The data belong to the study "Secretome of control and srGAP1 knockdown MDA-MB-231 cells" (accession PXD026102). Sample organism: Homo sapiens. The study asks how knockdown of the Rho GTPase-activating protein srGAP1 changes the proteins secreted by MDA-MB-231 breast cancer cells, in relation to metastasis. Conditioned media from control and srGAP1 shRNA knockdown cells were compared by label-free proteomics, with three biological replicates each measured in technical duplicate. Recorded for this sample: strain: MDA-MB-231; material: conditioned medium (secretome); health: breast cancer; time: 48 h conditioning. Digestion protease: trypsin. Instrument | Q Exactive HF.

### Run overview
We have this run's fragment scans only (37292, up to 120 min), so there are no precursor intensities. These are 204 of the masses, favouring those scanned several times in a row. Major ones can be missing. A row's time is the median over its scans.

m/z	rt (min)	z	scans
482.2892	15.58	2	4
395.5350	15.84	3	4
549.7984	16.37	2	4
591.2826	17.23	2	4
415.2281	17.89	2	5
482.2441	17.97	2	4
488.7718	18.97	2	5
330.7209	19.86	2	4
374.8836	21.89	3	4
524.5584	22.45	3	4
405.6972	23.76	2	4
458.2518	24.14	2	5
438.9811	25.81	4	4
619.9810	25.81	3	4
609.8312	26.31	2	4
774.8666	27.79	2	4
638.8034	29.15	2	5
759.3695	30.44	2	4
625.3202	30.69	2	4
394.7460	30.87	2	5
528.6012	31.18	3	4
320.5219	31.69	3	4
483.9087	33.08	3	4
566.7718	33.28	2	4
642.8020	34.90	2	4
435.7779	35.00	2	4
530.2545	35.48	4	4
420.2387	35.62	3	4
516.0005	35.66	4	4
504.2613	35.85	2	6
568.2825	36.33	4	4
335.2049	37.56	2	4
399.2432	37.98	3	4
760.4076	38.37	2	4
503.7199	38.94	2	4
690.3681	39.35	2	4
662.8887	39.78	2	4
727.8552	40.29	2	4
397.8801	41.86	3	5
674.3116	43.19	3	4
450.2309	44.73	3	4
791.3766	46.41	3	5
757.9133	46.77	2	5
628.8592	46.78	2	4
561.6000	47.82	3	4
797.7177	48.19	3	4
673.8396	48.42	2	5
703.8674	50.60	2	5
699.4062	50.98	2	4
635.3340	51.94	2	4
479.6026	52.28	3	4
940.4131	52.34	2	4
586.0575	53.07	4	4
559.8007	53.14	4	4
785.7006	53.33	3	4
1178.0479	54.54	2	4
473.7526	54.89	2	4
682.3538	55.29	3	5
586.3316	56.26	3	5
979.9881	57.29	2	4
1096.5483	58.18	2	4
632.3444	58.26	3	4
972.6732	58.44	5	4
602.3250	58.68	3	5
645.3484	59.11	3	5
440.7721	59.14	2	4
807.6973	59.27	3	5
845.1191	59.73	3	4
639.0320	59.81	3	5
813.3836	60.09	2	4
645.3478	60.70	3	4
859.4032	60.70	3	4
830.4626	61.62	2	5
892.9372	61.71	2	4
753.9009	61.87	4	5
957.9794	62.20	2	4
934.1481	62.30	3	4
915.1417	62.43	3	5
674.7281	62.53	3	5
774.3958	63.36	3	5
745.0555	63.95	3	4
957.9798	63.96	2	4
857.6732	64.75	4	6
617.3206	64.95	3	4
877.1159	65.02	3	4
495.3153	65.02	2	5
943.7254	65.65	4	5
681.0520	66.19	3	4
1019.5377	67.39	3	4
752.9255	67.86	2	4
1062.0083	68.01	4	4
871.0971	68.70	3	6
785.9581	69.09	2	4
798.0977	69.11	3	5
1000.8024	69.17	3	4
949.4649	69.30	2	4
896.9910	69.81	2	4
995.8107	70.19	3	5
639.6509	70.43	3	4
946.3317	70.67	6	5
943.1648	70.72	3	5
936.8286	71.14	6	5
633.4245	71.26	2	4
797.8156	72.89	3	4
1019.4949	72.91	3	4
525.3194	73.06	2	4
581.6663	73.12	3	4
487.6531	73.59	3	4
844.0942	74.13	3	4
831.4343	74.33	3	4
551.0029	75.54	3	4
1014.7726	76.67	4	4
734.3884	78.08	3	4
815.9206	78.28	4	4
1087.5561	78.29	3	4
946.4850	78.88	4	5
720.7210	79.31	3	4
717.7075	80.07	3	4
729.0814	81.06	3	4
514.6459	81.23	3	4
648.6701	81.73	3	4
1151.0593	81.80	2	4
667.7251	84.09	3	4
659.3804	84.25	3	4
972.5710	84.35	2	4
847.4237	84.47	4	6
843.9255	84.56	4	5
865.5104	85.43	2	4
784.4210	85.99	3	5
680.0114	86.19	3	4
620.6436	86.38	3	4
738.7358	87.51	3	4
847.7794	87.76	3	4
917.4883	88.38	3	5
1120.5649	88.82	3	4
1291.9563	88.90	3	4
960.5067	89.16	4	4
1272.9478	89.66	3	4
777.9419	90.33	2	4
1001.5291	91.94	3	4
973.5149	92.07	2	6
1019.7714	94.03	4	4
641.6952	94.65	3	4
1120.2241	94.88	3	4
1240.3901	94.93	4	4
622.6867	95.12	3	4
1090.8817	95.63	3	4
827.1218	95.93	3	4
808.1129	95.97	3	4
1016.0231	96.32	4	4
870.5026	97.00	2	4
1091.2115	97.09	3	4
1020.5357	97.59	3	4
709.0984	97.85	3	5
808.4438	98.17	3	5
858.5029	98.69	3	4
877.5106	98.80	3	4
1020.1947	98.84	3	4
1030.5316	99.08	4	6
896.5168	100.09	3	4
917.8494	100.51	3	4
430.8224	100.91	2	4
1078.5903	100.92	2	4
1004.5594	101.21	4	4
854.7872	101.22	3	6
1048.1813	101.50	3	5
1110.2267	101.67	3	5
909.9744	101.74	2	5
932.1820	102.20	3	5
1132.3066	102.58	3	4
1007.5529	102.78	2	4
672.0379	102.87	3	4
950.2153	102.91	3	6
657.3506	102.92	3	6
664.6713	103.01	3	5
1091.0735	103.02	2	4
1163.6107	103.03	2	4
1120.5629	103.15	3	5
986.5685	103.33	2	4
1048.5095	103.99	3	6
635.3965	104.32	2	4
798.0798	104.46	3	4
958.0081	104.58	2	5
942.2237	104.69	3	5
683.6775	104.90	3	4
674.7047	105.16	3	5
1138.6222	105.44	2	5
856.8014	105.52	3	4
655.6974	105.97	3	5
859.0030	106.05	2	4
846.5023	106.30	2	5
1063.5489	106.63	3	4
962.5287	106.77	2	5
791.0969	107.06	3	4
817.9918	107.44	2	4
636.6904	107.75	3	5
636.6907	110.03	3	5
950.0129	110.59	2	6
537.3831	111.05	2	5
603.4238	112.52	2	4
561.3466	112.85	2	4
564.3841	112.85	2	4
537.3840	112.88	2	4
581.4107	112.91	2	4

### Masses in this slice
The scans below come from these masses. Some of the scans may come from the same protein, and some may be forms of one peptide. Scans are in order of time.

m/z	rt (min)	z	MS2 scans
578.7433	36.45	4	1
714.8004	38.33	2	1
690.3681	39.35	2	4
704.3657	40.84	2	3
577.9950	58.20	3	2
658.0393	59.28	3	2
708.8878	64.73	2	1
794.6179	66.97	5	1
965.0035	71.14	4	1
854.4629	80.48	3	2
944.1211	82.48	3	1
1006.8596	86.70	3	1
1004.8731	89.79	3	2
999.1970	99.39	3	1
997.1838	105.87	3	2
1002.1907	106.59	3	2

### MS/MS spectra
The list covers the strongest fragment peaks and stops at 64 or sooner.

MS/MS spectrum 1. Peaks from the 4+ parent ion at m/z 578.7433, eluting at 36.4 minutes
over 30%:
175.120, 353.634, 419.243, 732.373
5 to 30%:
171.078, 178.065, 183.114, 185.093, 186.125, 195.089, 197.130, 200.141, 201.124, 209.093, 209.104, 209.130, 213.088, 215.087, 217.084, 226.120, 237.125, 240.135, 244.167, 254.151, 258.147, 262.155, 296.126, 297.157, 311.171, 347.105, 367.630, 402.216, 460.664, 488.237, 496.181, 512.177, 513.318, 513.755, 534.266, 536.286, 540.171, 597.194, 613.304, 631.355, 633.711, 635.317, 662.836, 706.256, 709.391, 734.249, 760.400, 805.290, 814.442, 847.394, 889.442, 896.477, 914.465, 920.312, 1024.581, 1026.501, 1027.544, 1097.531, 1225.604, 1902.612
Ions assigned: 175.120 [y1 +R], 419.243 [y3 +PF], 534.266 [y4 +D], 635.317 [y5 +T], 732.373 [y6 +P], 847.394 [y7 +D], 540.171 [b4], 597.194 [b5 +G], 734.249 [b6 +H], 367.630 [b6 2+], 805.290 [b7 +A], 920.312 [b8 +D], 460.664 [b8 2+], 496.181 [b9 2+ +A], 633.711 [b11 2+ +C(+57.02)D], 402.216 [y3-NH3], 215.087 [a2], 512.177 [a4], 706.256 [a6], 185.093 [DP-CO internal], 195.089 [HG internal], 200.141 [AK internal], 209.104 [HA internal], 213.088 [DP internal], 217.084 [TD internal], 347.105 [DAC(+57.02) internal]
Leading candidate: C(+39.99)VC(+57.02)HGHADAC(+57.02)DAKDPTDPFR
Confidence in the match: 70%
Alternative assignments: none of these (30%)
Source protein: Laminin subunit alpha-5 (LAMA5, O15230), if the peptide is right

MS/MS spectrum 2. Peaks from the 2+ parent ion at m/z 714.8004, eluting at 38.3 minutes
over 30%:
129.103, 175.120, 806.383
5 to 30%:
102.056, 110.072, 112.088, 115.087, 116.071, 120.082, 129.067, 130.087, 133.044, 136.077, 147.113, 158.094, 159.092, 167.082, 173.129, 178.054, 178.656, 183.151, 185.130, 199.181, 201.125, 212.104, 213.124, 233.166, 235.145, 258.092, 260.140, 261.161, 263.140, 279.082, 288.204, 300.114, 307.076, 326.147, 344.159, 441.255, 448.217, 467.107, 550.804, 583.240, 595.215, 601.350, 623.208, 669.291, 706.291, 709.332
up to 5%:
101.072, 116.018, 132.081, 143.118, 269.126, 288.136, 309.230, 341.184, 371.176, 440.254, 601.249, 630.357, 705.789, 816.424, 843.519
Ions assigned: 175.120 [y1 +R], 448.217 [y4 +SGE], 709.332 [y6 +NF], 806.383 [y7 +P], 307.076 [b2 +C(+39.99)Y], 467.107 [b3 +C(+57.02)], 623.208 [b4 +R], 158.094 [y1-NH3], 344.159 [y3-NH3], 116.018 [a1], 279.082 [a2], 595.215 [a4], 705.789 [prec-H2O 2+], 102.056 [imm. E], 112.088 [imm. R-NH3], 120.082 [imm. F], 133.044 [imm. C(cam)], 136.077 [imm. Y], 706.291 [prec-H2O 2+ M+1]
Leading candidate: C(+39.99)YC(+57.02)RPNFSGER
Confidence in the match: 75%
Alternative assignments: none of these (25%)
Source protein: Laminin subunit alpha-5 (LAMA5, O15230), if the peptide is right

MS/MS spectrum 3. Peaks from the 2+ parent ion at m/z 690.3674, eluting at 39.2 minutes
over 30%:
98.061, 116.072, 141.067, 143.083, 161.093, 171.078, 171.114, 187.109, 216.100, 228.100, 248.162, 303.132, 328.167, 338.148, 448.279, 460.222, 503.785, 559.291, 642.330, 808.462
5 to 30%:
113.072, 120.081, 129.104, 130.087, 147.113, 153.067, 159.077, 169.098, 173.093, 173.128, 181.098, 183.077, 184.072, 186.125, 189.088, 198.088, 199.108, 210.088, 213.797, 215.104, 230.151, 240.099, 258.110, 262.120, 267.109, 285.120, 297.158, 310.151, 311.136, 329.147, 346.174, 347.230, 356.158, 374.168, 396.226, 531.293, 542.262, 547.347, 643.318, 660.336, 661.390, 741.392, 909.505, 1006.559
Ions assigned: 147.113 [y1 +K], 248.162 [y2 +T], 347.230 [y3 +V], 448.279 [y4 +T], 547.347 [y5 +V], 661.390 [y6 +N], 808.462 [y7 +F], 909.505 [y8 +T], 1006.559 [y9 +P], 503.785 [y9 2+], 189.088 [b2 +ST], 303.132 [b4 +GG], 374.168 [b5 +A], 129.104 [y1-H2O], 130.087 [y1-NH3], 230.151 [y2-H2O], 396.226 [y7-NH3 2+], 171.078 [b2-H2O], 228.100 [b3-H2O], 285.120 [b4-H2O], 356.158 [b5-H2O], 161.093 [a2], 346.174 [a5], 198.088 [TGG-H2O internal], 216.100 [TGG internal], 460.222 [PTFN internal], 559.291 [PTFNV internal], 660.336 [PTFNVT internal], 120.081 [imm. F]
Leading candidate: STGGAPTFNVTVTK
Confidence in the match: 99%
Source protein: Profilin-1 (PFN1, P07737)

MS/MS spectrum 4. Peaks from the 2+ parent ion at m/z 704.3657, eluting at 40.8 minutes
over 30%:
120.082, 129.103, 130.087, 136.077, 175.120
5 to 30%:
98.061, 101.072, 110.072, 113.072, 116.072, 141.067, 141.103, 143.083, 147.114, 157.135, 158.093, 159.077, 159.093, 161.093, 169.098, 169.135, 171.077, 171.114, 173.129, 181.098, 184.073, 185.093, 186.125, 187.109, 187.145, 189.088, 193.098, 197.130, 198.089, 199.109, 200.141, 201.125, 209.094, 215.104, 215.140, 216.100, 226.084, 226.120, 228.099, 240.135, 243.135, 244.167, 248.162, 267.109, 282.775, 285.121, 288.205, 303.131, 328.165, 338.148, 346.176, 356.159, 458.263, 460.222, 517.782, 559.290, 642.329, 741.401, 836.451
Ions assigned: 147.114 [y1 +K], 248.162 [y2 +T], 836.451 [y7], 517.782 [y9 2+ +PT], 189.088 [b2 +ST], 303.131 [b4 +GG], 129.103 [y1-H2O], 130.087 [y1-NH3], 458.263 [y4-H2O], 171.077 [b2-H2O], 228.099 [b3-H2O], 285.121 [b4-H2O], 356.159 [b5-H2O], 161.093 [a2], 198.089 [TGG-H2O internal], 216.100 [TGG internal], 226.120 [GAP internal], 328.165 [PTF-H2O internal], 346.176 [PTF internal], 460.222 [PTFN internal], 559.290 [PTFNV internal], 120.082 [imm. F]
Leading candidate: STGGAPTFNVT(+27.99)VTK
Confidence in the match: 35%
Alternative assignments: none of these (65%)
Source protein: Profilin-1 (PFN1, P07737), if the peptide is right

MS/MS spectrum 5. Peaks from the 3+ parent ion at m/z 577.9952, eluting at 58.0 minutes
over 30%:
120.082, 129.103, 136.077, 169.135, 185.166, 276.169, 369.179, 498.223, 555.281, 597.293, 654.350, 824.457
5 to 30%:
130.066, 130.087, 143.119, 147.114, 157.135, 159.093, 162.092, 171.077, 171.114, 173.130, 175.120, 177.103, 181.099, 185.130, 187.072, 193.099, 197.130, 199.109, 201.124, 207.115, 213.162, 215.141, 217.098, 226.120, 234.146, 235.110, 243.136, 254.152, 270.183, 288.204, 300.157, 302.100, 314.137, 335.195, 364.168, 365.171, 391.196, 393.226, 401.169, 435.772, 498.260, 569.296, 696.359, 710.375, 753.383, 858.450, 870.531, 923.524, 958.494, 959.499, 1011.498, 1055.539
Ions assigned: 147.114 [y1 +K], 234.146 [y2 +S], 335.195 [y3 +T], 498.260 [y4 +Y], 555.281 [y5 +G], 654.350 [y6 +V], 824.457 [y8 +GI], 923.524 [y9 +V], 213.162 [b2 +VL], 710.375 [b7], 129.103 [y1-H2O], 130.087 [y1-NH3], 185.166 [a2], 254.152 [PVG internal], 270.183 [VGI internal], 302.100 [GDE internal], 369.179 [PVGD internal], 401.169 [VGDE internal], 498.223 [PVGDE internal], 597.293 [PVGDEV internal], 136.077 [imm. Y]
Leading candidate: VLPVGDEVVGIVGYTSK
Confidence in the match: 99%
Source protein: 5'-nucleotidase (NT5E, P21589)

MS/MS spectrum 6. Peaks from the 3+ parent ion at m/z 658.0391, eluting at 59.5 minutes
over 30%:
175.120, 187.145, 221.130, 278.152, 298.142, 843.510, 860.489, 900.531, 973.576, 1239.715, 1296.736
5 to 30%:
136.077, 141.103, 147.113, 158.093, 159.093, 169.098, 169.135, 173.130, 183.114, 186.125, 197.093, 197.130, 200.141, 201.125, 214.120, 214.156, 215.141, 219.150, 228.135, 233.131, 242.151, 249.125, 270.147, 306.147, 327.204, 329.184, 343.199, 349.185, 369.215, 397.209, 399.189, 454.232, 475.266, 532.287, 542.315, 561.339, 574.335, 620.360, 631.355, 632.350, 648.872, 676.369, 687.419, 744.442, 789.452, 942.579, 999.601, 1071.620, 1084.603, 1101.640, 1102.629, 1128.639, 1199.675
Ions assigned: none made
Leading candidate: not identified

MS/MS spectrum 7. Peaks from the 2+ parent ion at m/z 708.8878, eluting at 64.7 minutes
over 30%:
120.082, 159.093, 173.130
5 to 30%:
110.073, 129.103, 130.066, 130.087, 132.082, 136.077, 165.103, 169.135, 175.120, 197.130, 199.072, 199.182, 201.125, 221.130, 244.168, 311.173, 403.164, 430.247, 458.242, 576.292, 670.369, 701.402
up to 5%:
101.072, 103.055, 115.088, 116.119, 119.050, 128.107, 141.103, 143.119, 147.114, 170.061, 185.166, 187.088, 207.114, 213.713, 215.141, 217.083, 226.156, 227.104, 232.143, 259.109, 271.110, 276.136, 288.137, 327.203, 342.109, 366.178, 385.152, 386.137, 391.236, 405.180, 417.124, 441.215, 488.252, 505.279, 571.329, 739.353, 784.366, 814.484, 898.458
Ions assigned: 147.114 [y1 +K], 244.168 [y2 +P], 391.236 [y3 +F], 505.279 [y4 +N], 701.402 [y6 +PV], 814.484 [y7 +I], 201.125 [b2 +SL], 488.252 [b4 +WT], 129.103 [y1-H2O], 130.087 [y1-NH3], 226.156 [y2-H2O], 173.130 [a2], 169.135 [PV-CO internal], 197.130 [PV internal], 199.072 [TD-H2O internal], 217.083 [TD internal], 288.137 [WT internal], 311.173 [PVN internal], 385.152 [WTD-H2O internal], 403.164 [WTD internal], 458.242 [PVNF internal], 120.082 [imm. F], 159.093 [imm. W]
Leading candidate: SLWTDIPVNFPK
Confidence in the match: 99%
Source protein: Galactocerebrosidase (GALC, P54803)

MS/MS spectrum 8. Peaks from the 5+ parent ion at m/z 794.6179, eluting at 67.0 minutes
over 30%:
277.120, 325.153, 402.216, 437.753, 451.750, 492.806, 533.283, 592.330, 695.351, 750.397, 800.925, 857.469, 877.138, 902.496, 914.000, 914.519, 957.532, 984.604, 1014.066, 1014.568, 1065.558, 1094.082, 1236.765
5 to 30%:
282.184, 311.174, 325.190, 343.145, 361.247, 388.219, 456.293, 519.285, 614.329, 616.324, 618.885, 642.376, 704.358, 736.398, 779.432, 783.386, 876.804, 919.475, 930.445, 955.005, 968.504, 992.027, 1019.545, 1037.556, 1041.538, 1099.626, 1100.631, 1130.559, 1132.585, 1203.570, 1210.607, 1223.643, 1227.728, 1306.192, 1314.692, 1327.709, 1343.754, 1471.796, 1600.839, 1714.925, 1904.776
Ions assigned: 361.247 [y3 +TIK], 984.604 [y8], 492.806 [y8 2+], 1099.626 [y9 +D], 1227.728 [y10 +K], 1471.796 [y12 +ED], 736.398 [y12 2+], 1600.839 [y13 +E], 800.925 [y13 2+], 857.469 [y14 2+ +L], 914.000 [y15 2+ +I], 957.532 [y16 2+ +S], 1014.066 [y17 2+ +L], 1094.082 [y18 2+ +C(+57.02)], 1314.692 [y23 2+], 876.804 [y23 3+], 277.120 [b2 +FE], 1306.192 [y23-NH3 2+], 783.386 [b14-NH3 2+], 282.184 [PAI internal], 311.174 [PNV internal], 592.330 [PPLFH internal], 877.138 [y23 3+ M+1], 1014.568 [y17 2+ M+1], 1100.631 [y9 M+1]
Leading candidate: FEPPLFHPNVYPSGTVC(+57.02)LSILEEDKDWRPAITIK
Confidence in the match: 90%
Source protein: SUMO-conjugating enzyme UBC9 (UBE2I, P63279)

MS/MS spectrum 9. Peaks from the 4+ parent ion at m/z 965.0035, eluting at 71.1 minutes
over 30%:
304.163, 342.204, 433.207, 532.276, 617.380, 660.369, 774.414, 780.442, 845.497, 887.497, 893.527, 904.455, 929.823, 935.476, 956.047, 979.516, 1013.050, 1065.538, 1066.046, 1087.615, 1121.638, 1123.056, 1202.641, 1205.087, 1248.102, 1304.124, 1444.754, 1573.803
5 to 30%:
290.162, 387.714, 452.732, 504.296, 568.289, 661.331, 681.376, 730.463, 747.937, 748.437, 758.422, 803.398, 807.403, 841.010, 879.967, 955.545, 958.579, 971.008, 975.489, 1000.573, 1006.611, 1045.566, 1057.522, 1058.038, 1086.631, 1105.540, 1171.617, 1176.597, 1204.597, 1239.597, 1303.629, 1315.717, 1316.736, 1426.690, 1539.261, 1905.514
Ions assigned: 304.163 [y2 +ER], 433.207 [y3 +E], 532.276 [y4 +V], 660.369 [y5 +K], 774.414 [y6 +N], 387.714 [y6 2+], 887.497 [y7 +L], 1000.573 [y8 +I], 1087.615 [y9 +S], 1202.641 [y10 +D], 1315.717 [y11 +I], 1444.754 [y12 +E], 1573.803 [y13 +E], 879.967 [y15 2+ +GK], 979.516 [y17 2+ +AQ], 1065.538 [y19 2+ +GD], 1123.056 [y20 2+ +D], 1204.597 [y21 2+ +Y], 803.398 [y21 3+], 1248.102 [y22 2+ +S], 1539.261 [y27 2+], 568.289 [b5], 681.376 [b6 +L], 780.442 [b7 +V], 893.527 [b8 +L], 1006.611 [b9 +L], 1121.638 [b10 +D], 935.476 [y16-NH3 2+], 971.008 [y17-NH3 2+], 1239.597 [y22-NH3 2+], 1303.629 [y23-NH3 2+], 342.204 [LLD internal], 504.296 [PHGLV internal], 617.380 [PHGLVL internal], 1066.046 [y19 2+ M+1], 1304.124 [y23-NH3 2+ M+1]
Leading candidate: IYPHGLVLLDLQSYDGDAQGKEEIDSILNKVEER
Confidence in the match: 99%
Source protein: Spermine synthase (SMS, P52788)

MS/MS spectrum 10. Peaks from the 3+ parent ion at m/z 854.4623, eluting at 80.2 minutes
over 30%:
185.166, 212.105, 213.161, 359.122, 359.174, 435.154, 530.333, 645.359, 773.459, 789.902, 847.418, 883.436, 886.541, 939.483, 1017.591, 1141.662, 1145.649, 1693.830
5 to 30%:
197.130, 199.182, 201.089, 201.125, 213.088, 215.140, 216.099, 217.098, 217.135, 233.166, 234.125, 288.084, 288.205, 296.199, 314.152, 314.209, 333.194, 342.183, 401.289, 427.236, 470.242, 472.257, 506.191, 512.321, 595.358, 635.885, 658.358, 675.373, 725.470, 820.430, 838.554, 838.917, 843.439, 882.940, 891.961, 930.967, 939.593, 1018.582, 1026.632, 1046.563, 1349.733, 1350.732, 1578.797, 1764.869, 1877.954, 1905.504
Ions assigned: 288.205 [y2 +LR], 401.289 [y3 +L], 530.333 [y4 +E], 645.359 [y5 +D], 773.459 [y6 +K], 886.541 [y7 +I], 1017.591 [y8 +M], 1145.649 [y9 +Q], 1349.733 [y11 +GF], 675.373 [y11 2+], 1578.797 [y14 +GGD], 789.902 [y14 2+], 1693.830 [y15 +N(+0.98)], 847.418 [y15 2+], 1764.869 [y16 +A], 882.940 [y16 2+], 1877.954 [y17 +L], 939.483 [y17 2+], 213.161 [b2 +VI], 512.321 [y4-H2O], 838.917 [y15-NH3 2+], 930.967 [y17-NH3 2+], 185.166 [a2], 212.105 [PN internal], 359.174 [PNF internal], 472.257 [LPNF internal], 883.436 [y16 2+ M+1], 1350.732 [y11 M+1]
Leading candidate: VILPNFLAN(+0.98)GGDGFQMIKDELLR
Confidence in the match: 99%
Source protein: 5'-nucleotidase (NT5E, P21589)

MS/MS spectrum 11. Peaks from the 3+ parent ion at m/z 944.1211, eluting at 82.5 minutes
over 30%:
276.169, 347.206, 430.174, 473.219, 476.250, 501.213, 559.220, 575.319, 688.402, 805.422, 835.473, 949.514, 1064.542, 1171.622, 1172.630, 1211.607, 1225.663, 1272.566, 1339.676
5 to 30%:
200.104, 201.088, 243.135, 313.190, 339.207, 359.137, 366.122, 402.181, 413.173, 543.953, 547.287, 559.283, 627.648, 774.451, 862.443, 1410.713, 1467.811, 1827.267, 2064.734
Ions assigned: 276.169 [y2 +TR], 347.206 [y3 +A], 476.250 [y4 +E], 575.319 [y5 +V], 688.402 [y6 +L], 835.473 [y7 +F], 949.514 [y8 +N], 1064.542 [y9 +D], 1211.607 [y10 +F], 1339.676 [y11 +Q], 1410.713 [y12 +A], 359.137 [b3 +N(+0.98)GW], 430.174 [b4 +A], 501.213 [b5 +A], 1272.566 [b12], 402.181 [a4], 473.219 [a5], 200.104 [AQ internal], 201.088 [EA internal], 313.190 [AAIG internal]
Leading candidate: N(+0.98)GWAAIGTHSFEFAQFDNFLVEATR at M+1
Confidence in the match: 90%
Source protein: Galactocerebrosidase (GALC, P54803)

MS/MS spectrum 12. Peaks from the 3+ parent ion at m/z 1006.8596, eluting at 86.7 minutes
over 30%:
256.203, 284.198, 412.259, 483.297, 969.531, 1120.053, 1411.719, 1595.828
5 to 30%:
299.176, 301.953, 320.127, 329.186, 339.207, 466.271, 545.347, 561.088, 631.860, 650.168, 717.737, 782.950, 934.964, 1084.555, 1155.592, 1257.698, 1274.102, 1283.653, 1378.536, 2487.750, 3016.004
Ions assigned: 545.347 [y5], 969.531 [y8 +HTW], 1084.555 [y9 +D], 1155.592 [y10 +A], 1283.653 [y11 +Q], 1411.719 [y12 +Q], 1595.828 [y14 +AL], 284.198 [b2 +(+57.02)-IL], 412.259 [b3 +Q], 483.297 [b4 +A], 466.271 [b4-NH3], 256.203 [a2], 299.176 [QAV internal]
Leading candidate: (+57.02)-ILQAVQAAEDAAGQALQQADHTWATVVR
Confidence in the match: 40%
Alternative assignments: none of these (60%)
Source protein: Laminin subunit alpha-5 (LAMA5, O15230), if the peptide is right

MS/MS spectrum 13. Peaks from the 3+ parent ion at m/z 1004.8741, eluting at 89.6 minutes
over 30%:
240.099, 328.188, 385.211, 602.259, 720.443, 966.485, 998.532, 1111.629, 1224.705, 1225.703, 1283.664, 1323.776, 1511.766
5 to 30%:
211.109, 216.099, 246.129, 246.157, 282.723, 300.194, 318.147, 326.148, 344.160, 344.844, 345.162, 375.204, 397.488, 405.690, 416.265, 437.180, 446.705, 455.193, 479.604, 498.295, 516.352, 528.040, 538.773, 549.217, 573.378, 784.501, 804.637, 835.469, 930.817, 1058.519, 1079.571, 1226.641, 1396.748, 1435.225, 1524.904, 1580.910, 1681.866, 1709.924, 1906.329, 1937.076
Ions assigned: 516.352 [y5], 573.378 [y6 +G], 720.443 [y7 +F], 835.469 [y8 +D], 998.532 [y9 +Y], 1111.629 [y10 +L], 1224.705 [y11 +L], 1323.776 [y12 +V], 1580.910 [y15 +GSL], 1937.076 [y18 +VQE], 344.160 [b3 +QQS], 240.099 [b2-NH3], 326.148 [b3-H2O], 455.193 [b4-NH3], 602.259 [b5-NH3], 1058.519 [b9-H2O], 300.194 [SLV internal], 345.162 [C(+57.02)LA internal], 1225.703 [y11 M+1]
Leading candidate: QQSQFLC(+57.02)LAVQEGSLVLLYDFGAGLKK
Confidence in the match: 90%
Source protein: Laminin subunit alpha-5 (LAMA5, O15230)

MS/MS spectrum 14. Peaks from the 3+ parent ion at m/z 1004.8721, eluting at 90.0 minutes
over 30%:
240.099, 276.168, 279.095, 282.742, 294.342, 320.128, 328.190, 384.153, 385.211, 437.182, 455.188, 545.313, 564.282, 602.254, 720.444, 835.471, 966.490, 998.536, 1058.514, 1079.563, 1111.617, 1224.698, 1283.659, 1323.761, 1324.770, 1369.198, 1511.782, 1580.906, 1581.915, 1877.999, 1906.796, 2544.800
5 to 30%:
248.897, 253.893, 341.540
Same precursor as scan 13 and at about the same time. Recurring here: scan 13's y7, y8, y9, y10, y11, y12 and y15.
Ions assigned: 720.444 [y7], 835.471 [y8 +D], 998.536 [y9 +Y], 1111.617 [y10 +L], 1224.698 [y11 +L], 1323.761 [y12 +V], 1580.906 [y15 +GSL], 240.099 [b2-NH3], 455.188 [b4-NH3], 602.254 [b5-NH3], 1058.514 [b9-H2O], 1324.770 [y12 M+1], 1581.915 [y15 M+1]
Leading candidate: QQSQFLC(+57.02)LAVQEGSLVLLYDFGAGLKK
Confidence in the match: 90%
Source protein: Laminin subunit alpha-5 (LAMA5, O15230)

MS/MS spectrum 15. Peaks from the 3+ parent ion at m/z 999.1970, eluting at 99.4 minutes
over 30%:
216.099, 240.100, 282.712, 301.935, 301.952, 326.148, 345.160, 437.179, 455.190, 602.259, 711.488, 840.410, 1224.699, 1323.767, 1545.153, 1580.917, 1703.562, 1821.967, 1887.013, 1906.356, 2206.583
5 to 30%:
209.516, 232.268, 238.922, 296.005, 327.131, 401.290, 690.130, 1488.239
Against scan 14, this peptide measures about 17.03 Da lighter. Shared peaks include that scan's y11, y12 and y15.
Ions assigned: 1224.699 [y11], 1323.767 [y12 +V], 1580.917 [y15 +GSL], 240.100 [b2 +(-17.03)-QQ], 327.131 [b3 +S], 455.190 [b4 +Q], 602.259 [b5 +F], 437.179 [b4-H2O], 345.160 [C(+57.02)LA internal]
Leading candidate: (-17.03)-QQSQFLC(+57.02)LAVQEGSLVLLYDFGAGLKK
Confidence in the match: 90%
Source protein: Laminin subunit alpha-5 (LAMA5, O15230)

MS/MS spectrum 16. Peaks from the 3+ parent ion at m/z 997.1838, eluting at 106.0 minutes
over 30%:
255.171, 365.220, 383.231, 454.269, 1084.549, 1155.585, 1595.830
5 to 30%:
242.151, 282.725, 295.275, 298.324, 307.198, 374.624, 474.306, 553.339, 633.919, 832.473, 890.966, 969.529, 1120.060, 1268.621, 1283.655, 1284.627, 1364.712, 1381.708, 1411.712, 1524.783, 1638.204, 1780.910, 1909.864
Ions assigned: 474.306 [y4], 832.473 [y7 +TWA], 969.529 [y8 +H], 1084.549 [y9 +D], 1155.585 [y10 +A], 1283.655 [y11 +Q], 1411.712 [y12 +Q], 1524.783 [y13 +L], 1595.830 [y14 +A], 1780.910 [y16 +GQ], 890.966 [y16 2+], 1268.621 [y24 2+], 255.171 [b2 +(+27.99)-IL], 383.231 [b3 +Q], 454.269 [b4 +A], 553.339 [b5 +V], 365.220 [b3-H2O], 242.151 [LQ internal]
Leading candidate: (+27.99)-ILQAVQAAEDAAGQALQQADHTWATVVR
Confidence in the match: 90%
Source protein: Laminin subunit alpha-5 (LAMA5, O15230)

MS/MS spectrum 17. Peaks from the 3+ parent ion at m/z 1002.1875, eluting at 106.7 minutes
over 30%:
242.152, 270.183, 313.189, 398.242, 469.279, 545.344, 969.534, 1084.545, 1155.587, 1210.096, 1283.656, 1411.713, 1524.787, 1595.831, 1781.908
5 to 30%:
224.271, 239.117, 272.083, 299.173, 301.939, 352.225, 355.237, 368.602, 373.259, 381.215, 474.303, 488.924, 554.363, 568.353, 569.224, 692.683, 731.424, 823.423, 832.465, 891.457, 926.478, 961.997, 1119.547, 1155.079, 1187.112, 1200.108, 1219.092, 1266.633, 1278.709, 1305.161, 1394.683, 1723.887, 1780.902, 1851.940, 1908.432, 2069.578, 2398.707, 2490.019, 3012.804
Relative to scan 16, this peptide measures about 15.01 Da heavier. Shared peaks include scan 16's y8, y9, y10, y11, y12, y13, y14 and y16. Moved by the same mass: scan 16's b2 to 270.183, b3 to 398.242, b4 to 469.279, b5 to 568.353.
Ions assigned: 373.259 [y3 +VVR], 474.303 [y4 +T], 545.344 [y5 +A], 731.424 [y6 +W], 832.465 [y7 +T], 969.534 [y8 +H], 1084.545 [y9 +D], 1155.587 [y10 +A], 1283.656 [y11 +Q], 1411.713 [y12 +Q], 1524.787 [y13 +L], 1595.831 [y14 +A], 1723.887 [y15 +Q], 1780.902 [y16 +G], 1851.940 [y17 +A], 926.478 [y17 2+], 961.997 [y18 2+ +A], 1119.547 [y21 2+ +AED], 1155.079 [y22 2+ +A], 1219.092 [y23 2+ +Q], 270.183 [b2 +(+43.01)-IL], 398.242 [b3 +Q], 469.279 [b4 +A], 568.353 [b5 +V], 1266.633 [y11-NH3], 1394.683 [y12-NH3], 1210.096 [y23-H2O 2+], 381.215 [b3-NH3], 239.117 [HT internal], 242.152 [LQ internal], 299.173 [QAV internal], 313.189 [LQA internal], 1781.908 [y16 M+1]
Leading candidate: (+43.01)-ILQAVQAAEDAAGQALQQADHTWATVVR
Confidence in the match: 80%
Alternative assignments: none of these (20%)
Source protein: Laminin subunit alpha-5 (LAMA5, O15230), if the peptide is right

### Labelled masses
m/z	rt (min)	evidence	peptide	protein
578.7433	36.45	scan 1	C(+39.99)VC(+57.02)HGHADAC(+57.02)DAKDPTDPFR (uncertain)	LAMA5, if the peptide is right
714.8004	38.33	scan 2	C(+39.99)YC(+57.02)RPNFSGER (uncertain)	LAMA5, if the peptide is right
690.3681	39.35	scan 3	STGGAPTFNVTVTK	PFN1
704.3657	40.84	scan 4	STGGAPTFNVT(+27.99)VTK (only a guess)	PFN1, if the peptide is right
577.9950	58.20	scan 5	VLPVGDEVVGIVGYTSK	NT5E
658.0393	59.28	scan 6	unassigned	-
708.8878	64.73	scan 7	SLWTDIPVNFPK	GALC
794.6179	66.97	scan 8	FEPPLFHPNVYPSGTVC(+57.02)LSILEEDKDWRPAITIK	UBE2I
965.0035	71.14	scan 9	IYPHGLVLLDLQSYDGDAQGKEEIDSILNKVEER	SMS
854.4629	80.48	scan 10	VILPNFLAN(+0.98)GGDGFQMIKDELLR	NT5E
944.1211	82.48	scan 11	N(+0.98)GWAAIGTHSFEFAQFDNFLVEATR at M+1	GALC
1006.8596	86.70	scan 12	(+57.02)-ILQAVQAAEDAAGQALQQADHTWATVVR (only a guess)	LAMA5, if the peptide is right
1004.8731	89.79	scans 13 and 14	QQSQFLC(+57.02)LAVQEGSLVLLYDFGAGLKK	LAMA5
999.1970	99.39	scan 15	(-17.03)-QQSQFLC(+57.02)LAVQEGSLVLLYDFGAGLKK	LAMA5
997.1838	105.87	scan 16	(+27.99)-ILQAVQAAEDAAGQALQQADHTWATVVR	LAMA5
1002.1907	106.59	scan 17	(+43.01)-ILQAVQAAEDAAGQALQQADHTWATVVR (uncertain)	LAMA5, if the peptide is right

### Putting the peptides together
- Scans 5 and 10: 2 peptides of 5'-nucleotidase (NT5E, P21589). These scans cover residues 163-179 and 495-517 of its 574 residues.
- Scans 7 and 11: 2 peptides of Galactocerebrosidase (GALC, P54803). These scans cover residues 649-685 of its 685 residues.
- Scans 13, 14, 15 and 16: 2 peptides of Laminin subunit alpha-5 (LAMA5, O15230). These scans cover residues 2528-2555 and 2984-3010 of its 3695 residues. Scans 1, 2, 12 and 17 may belong here too.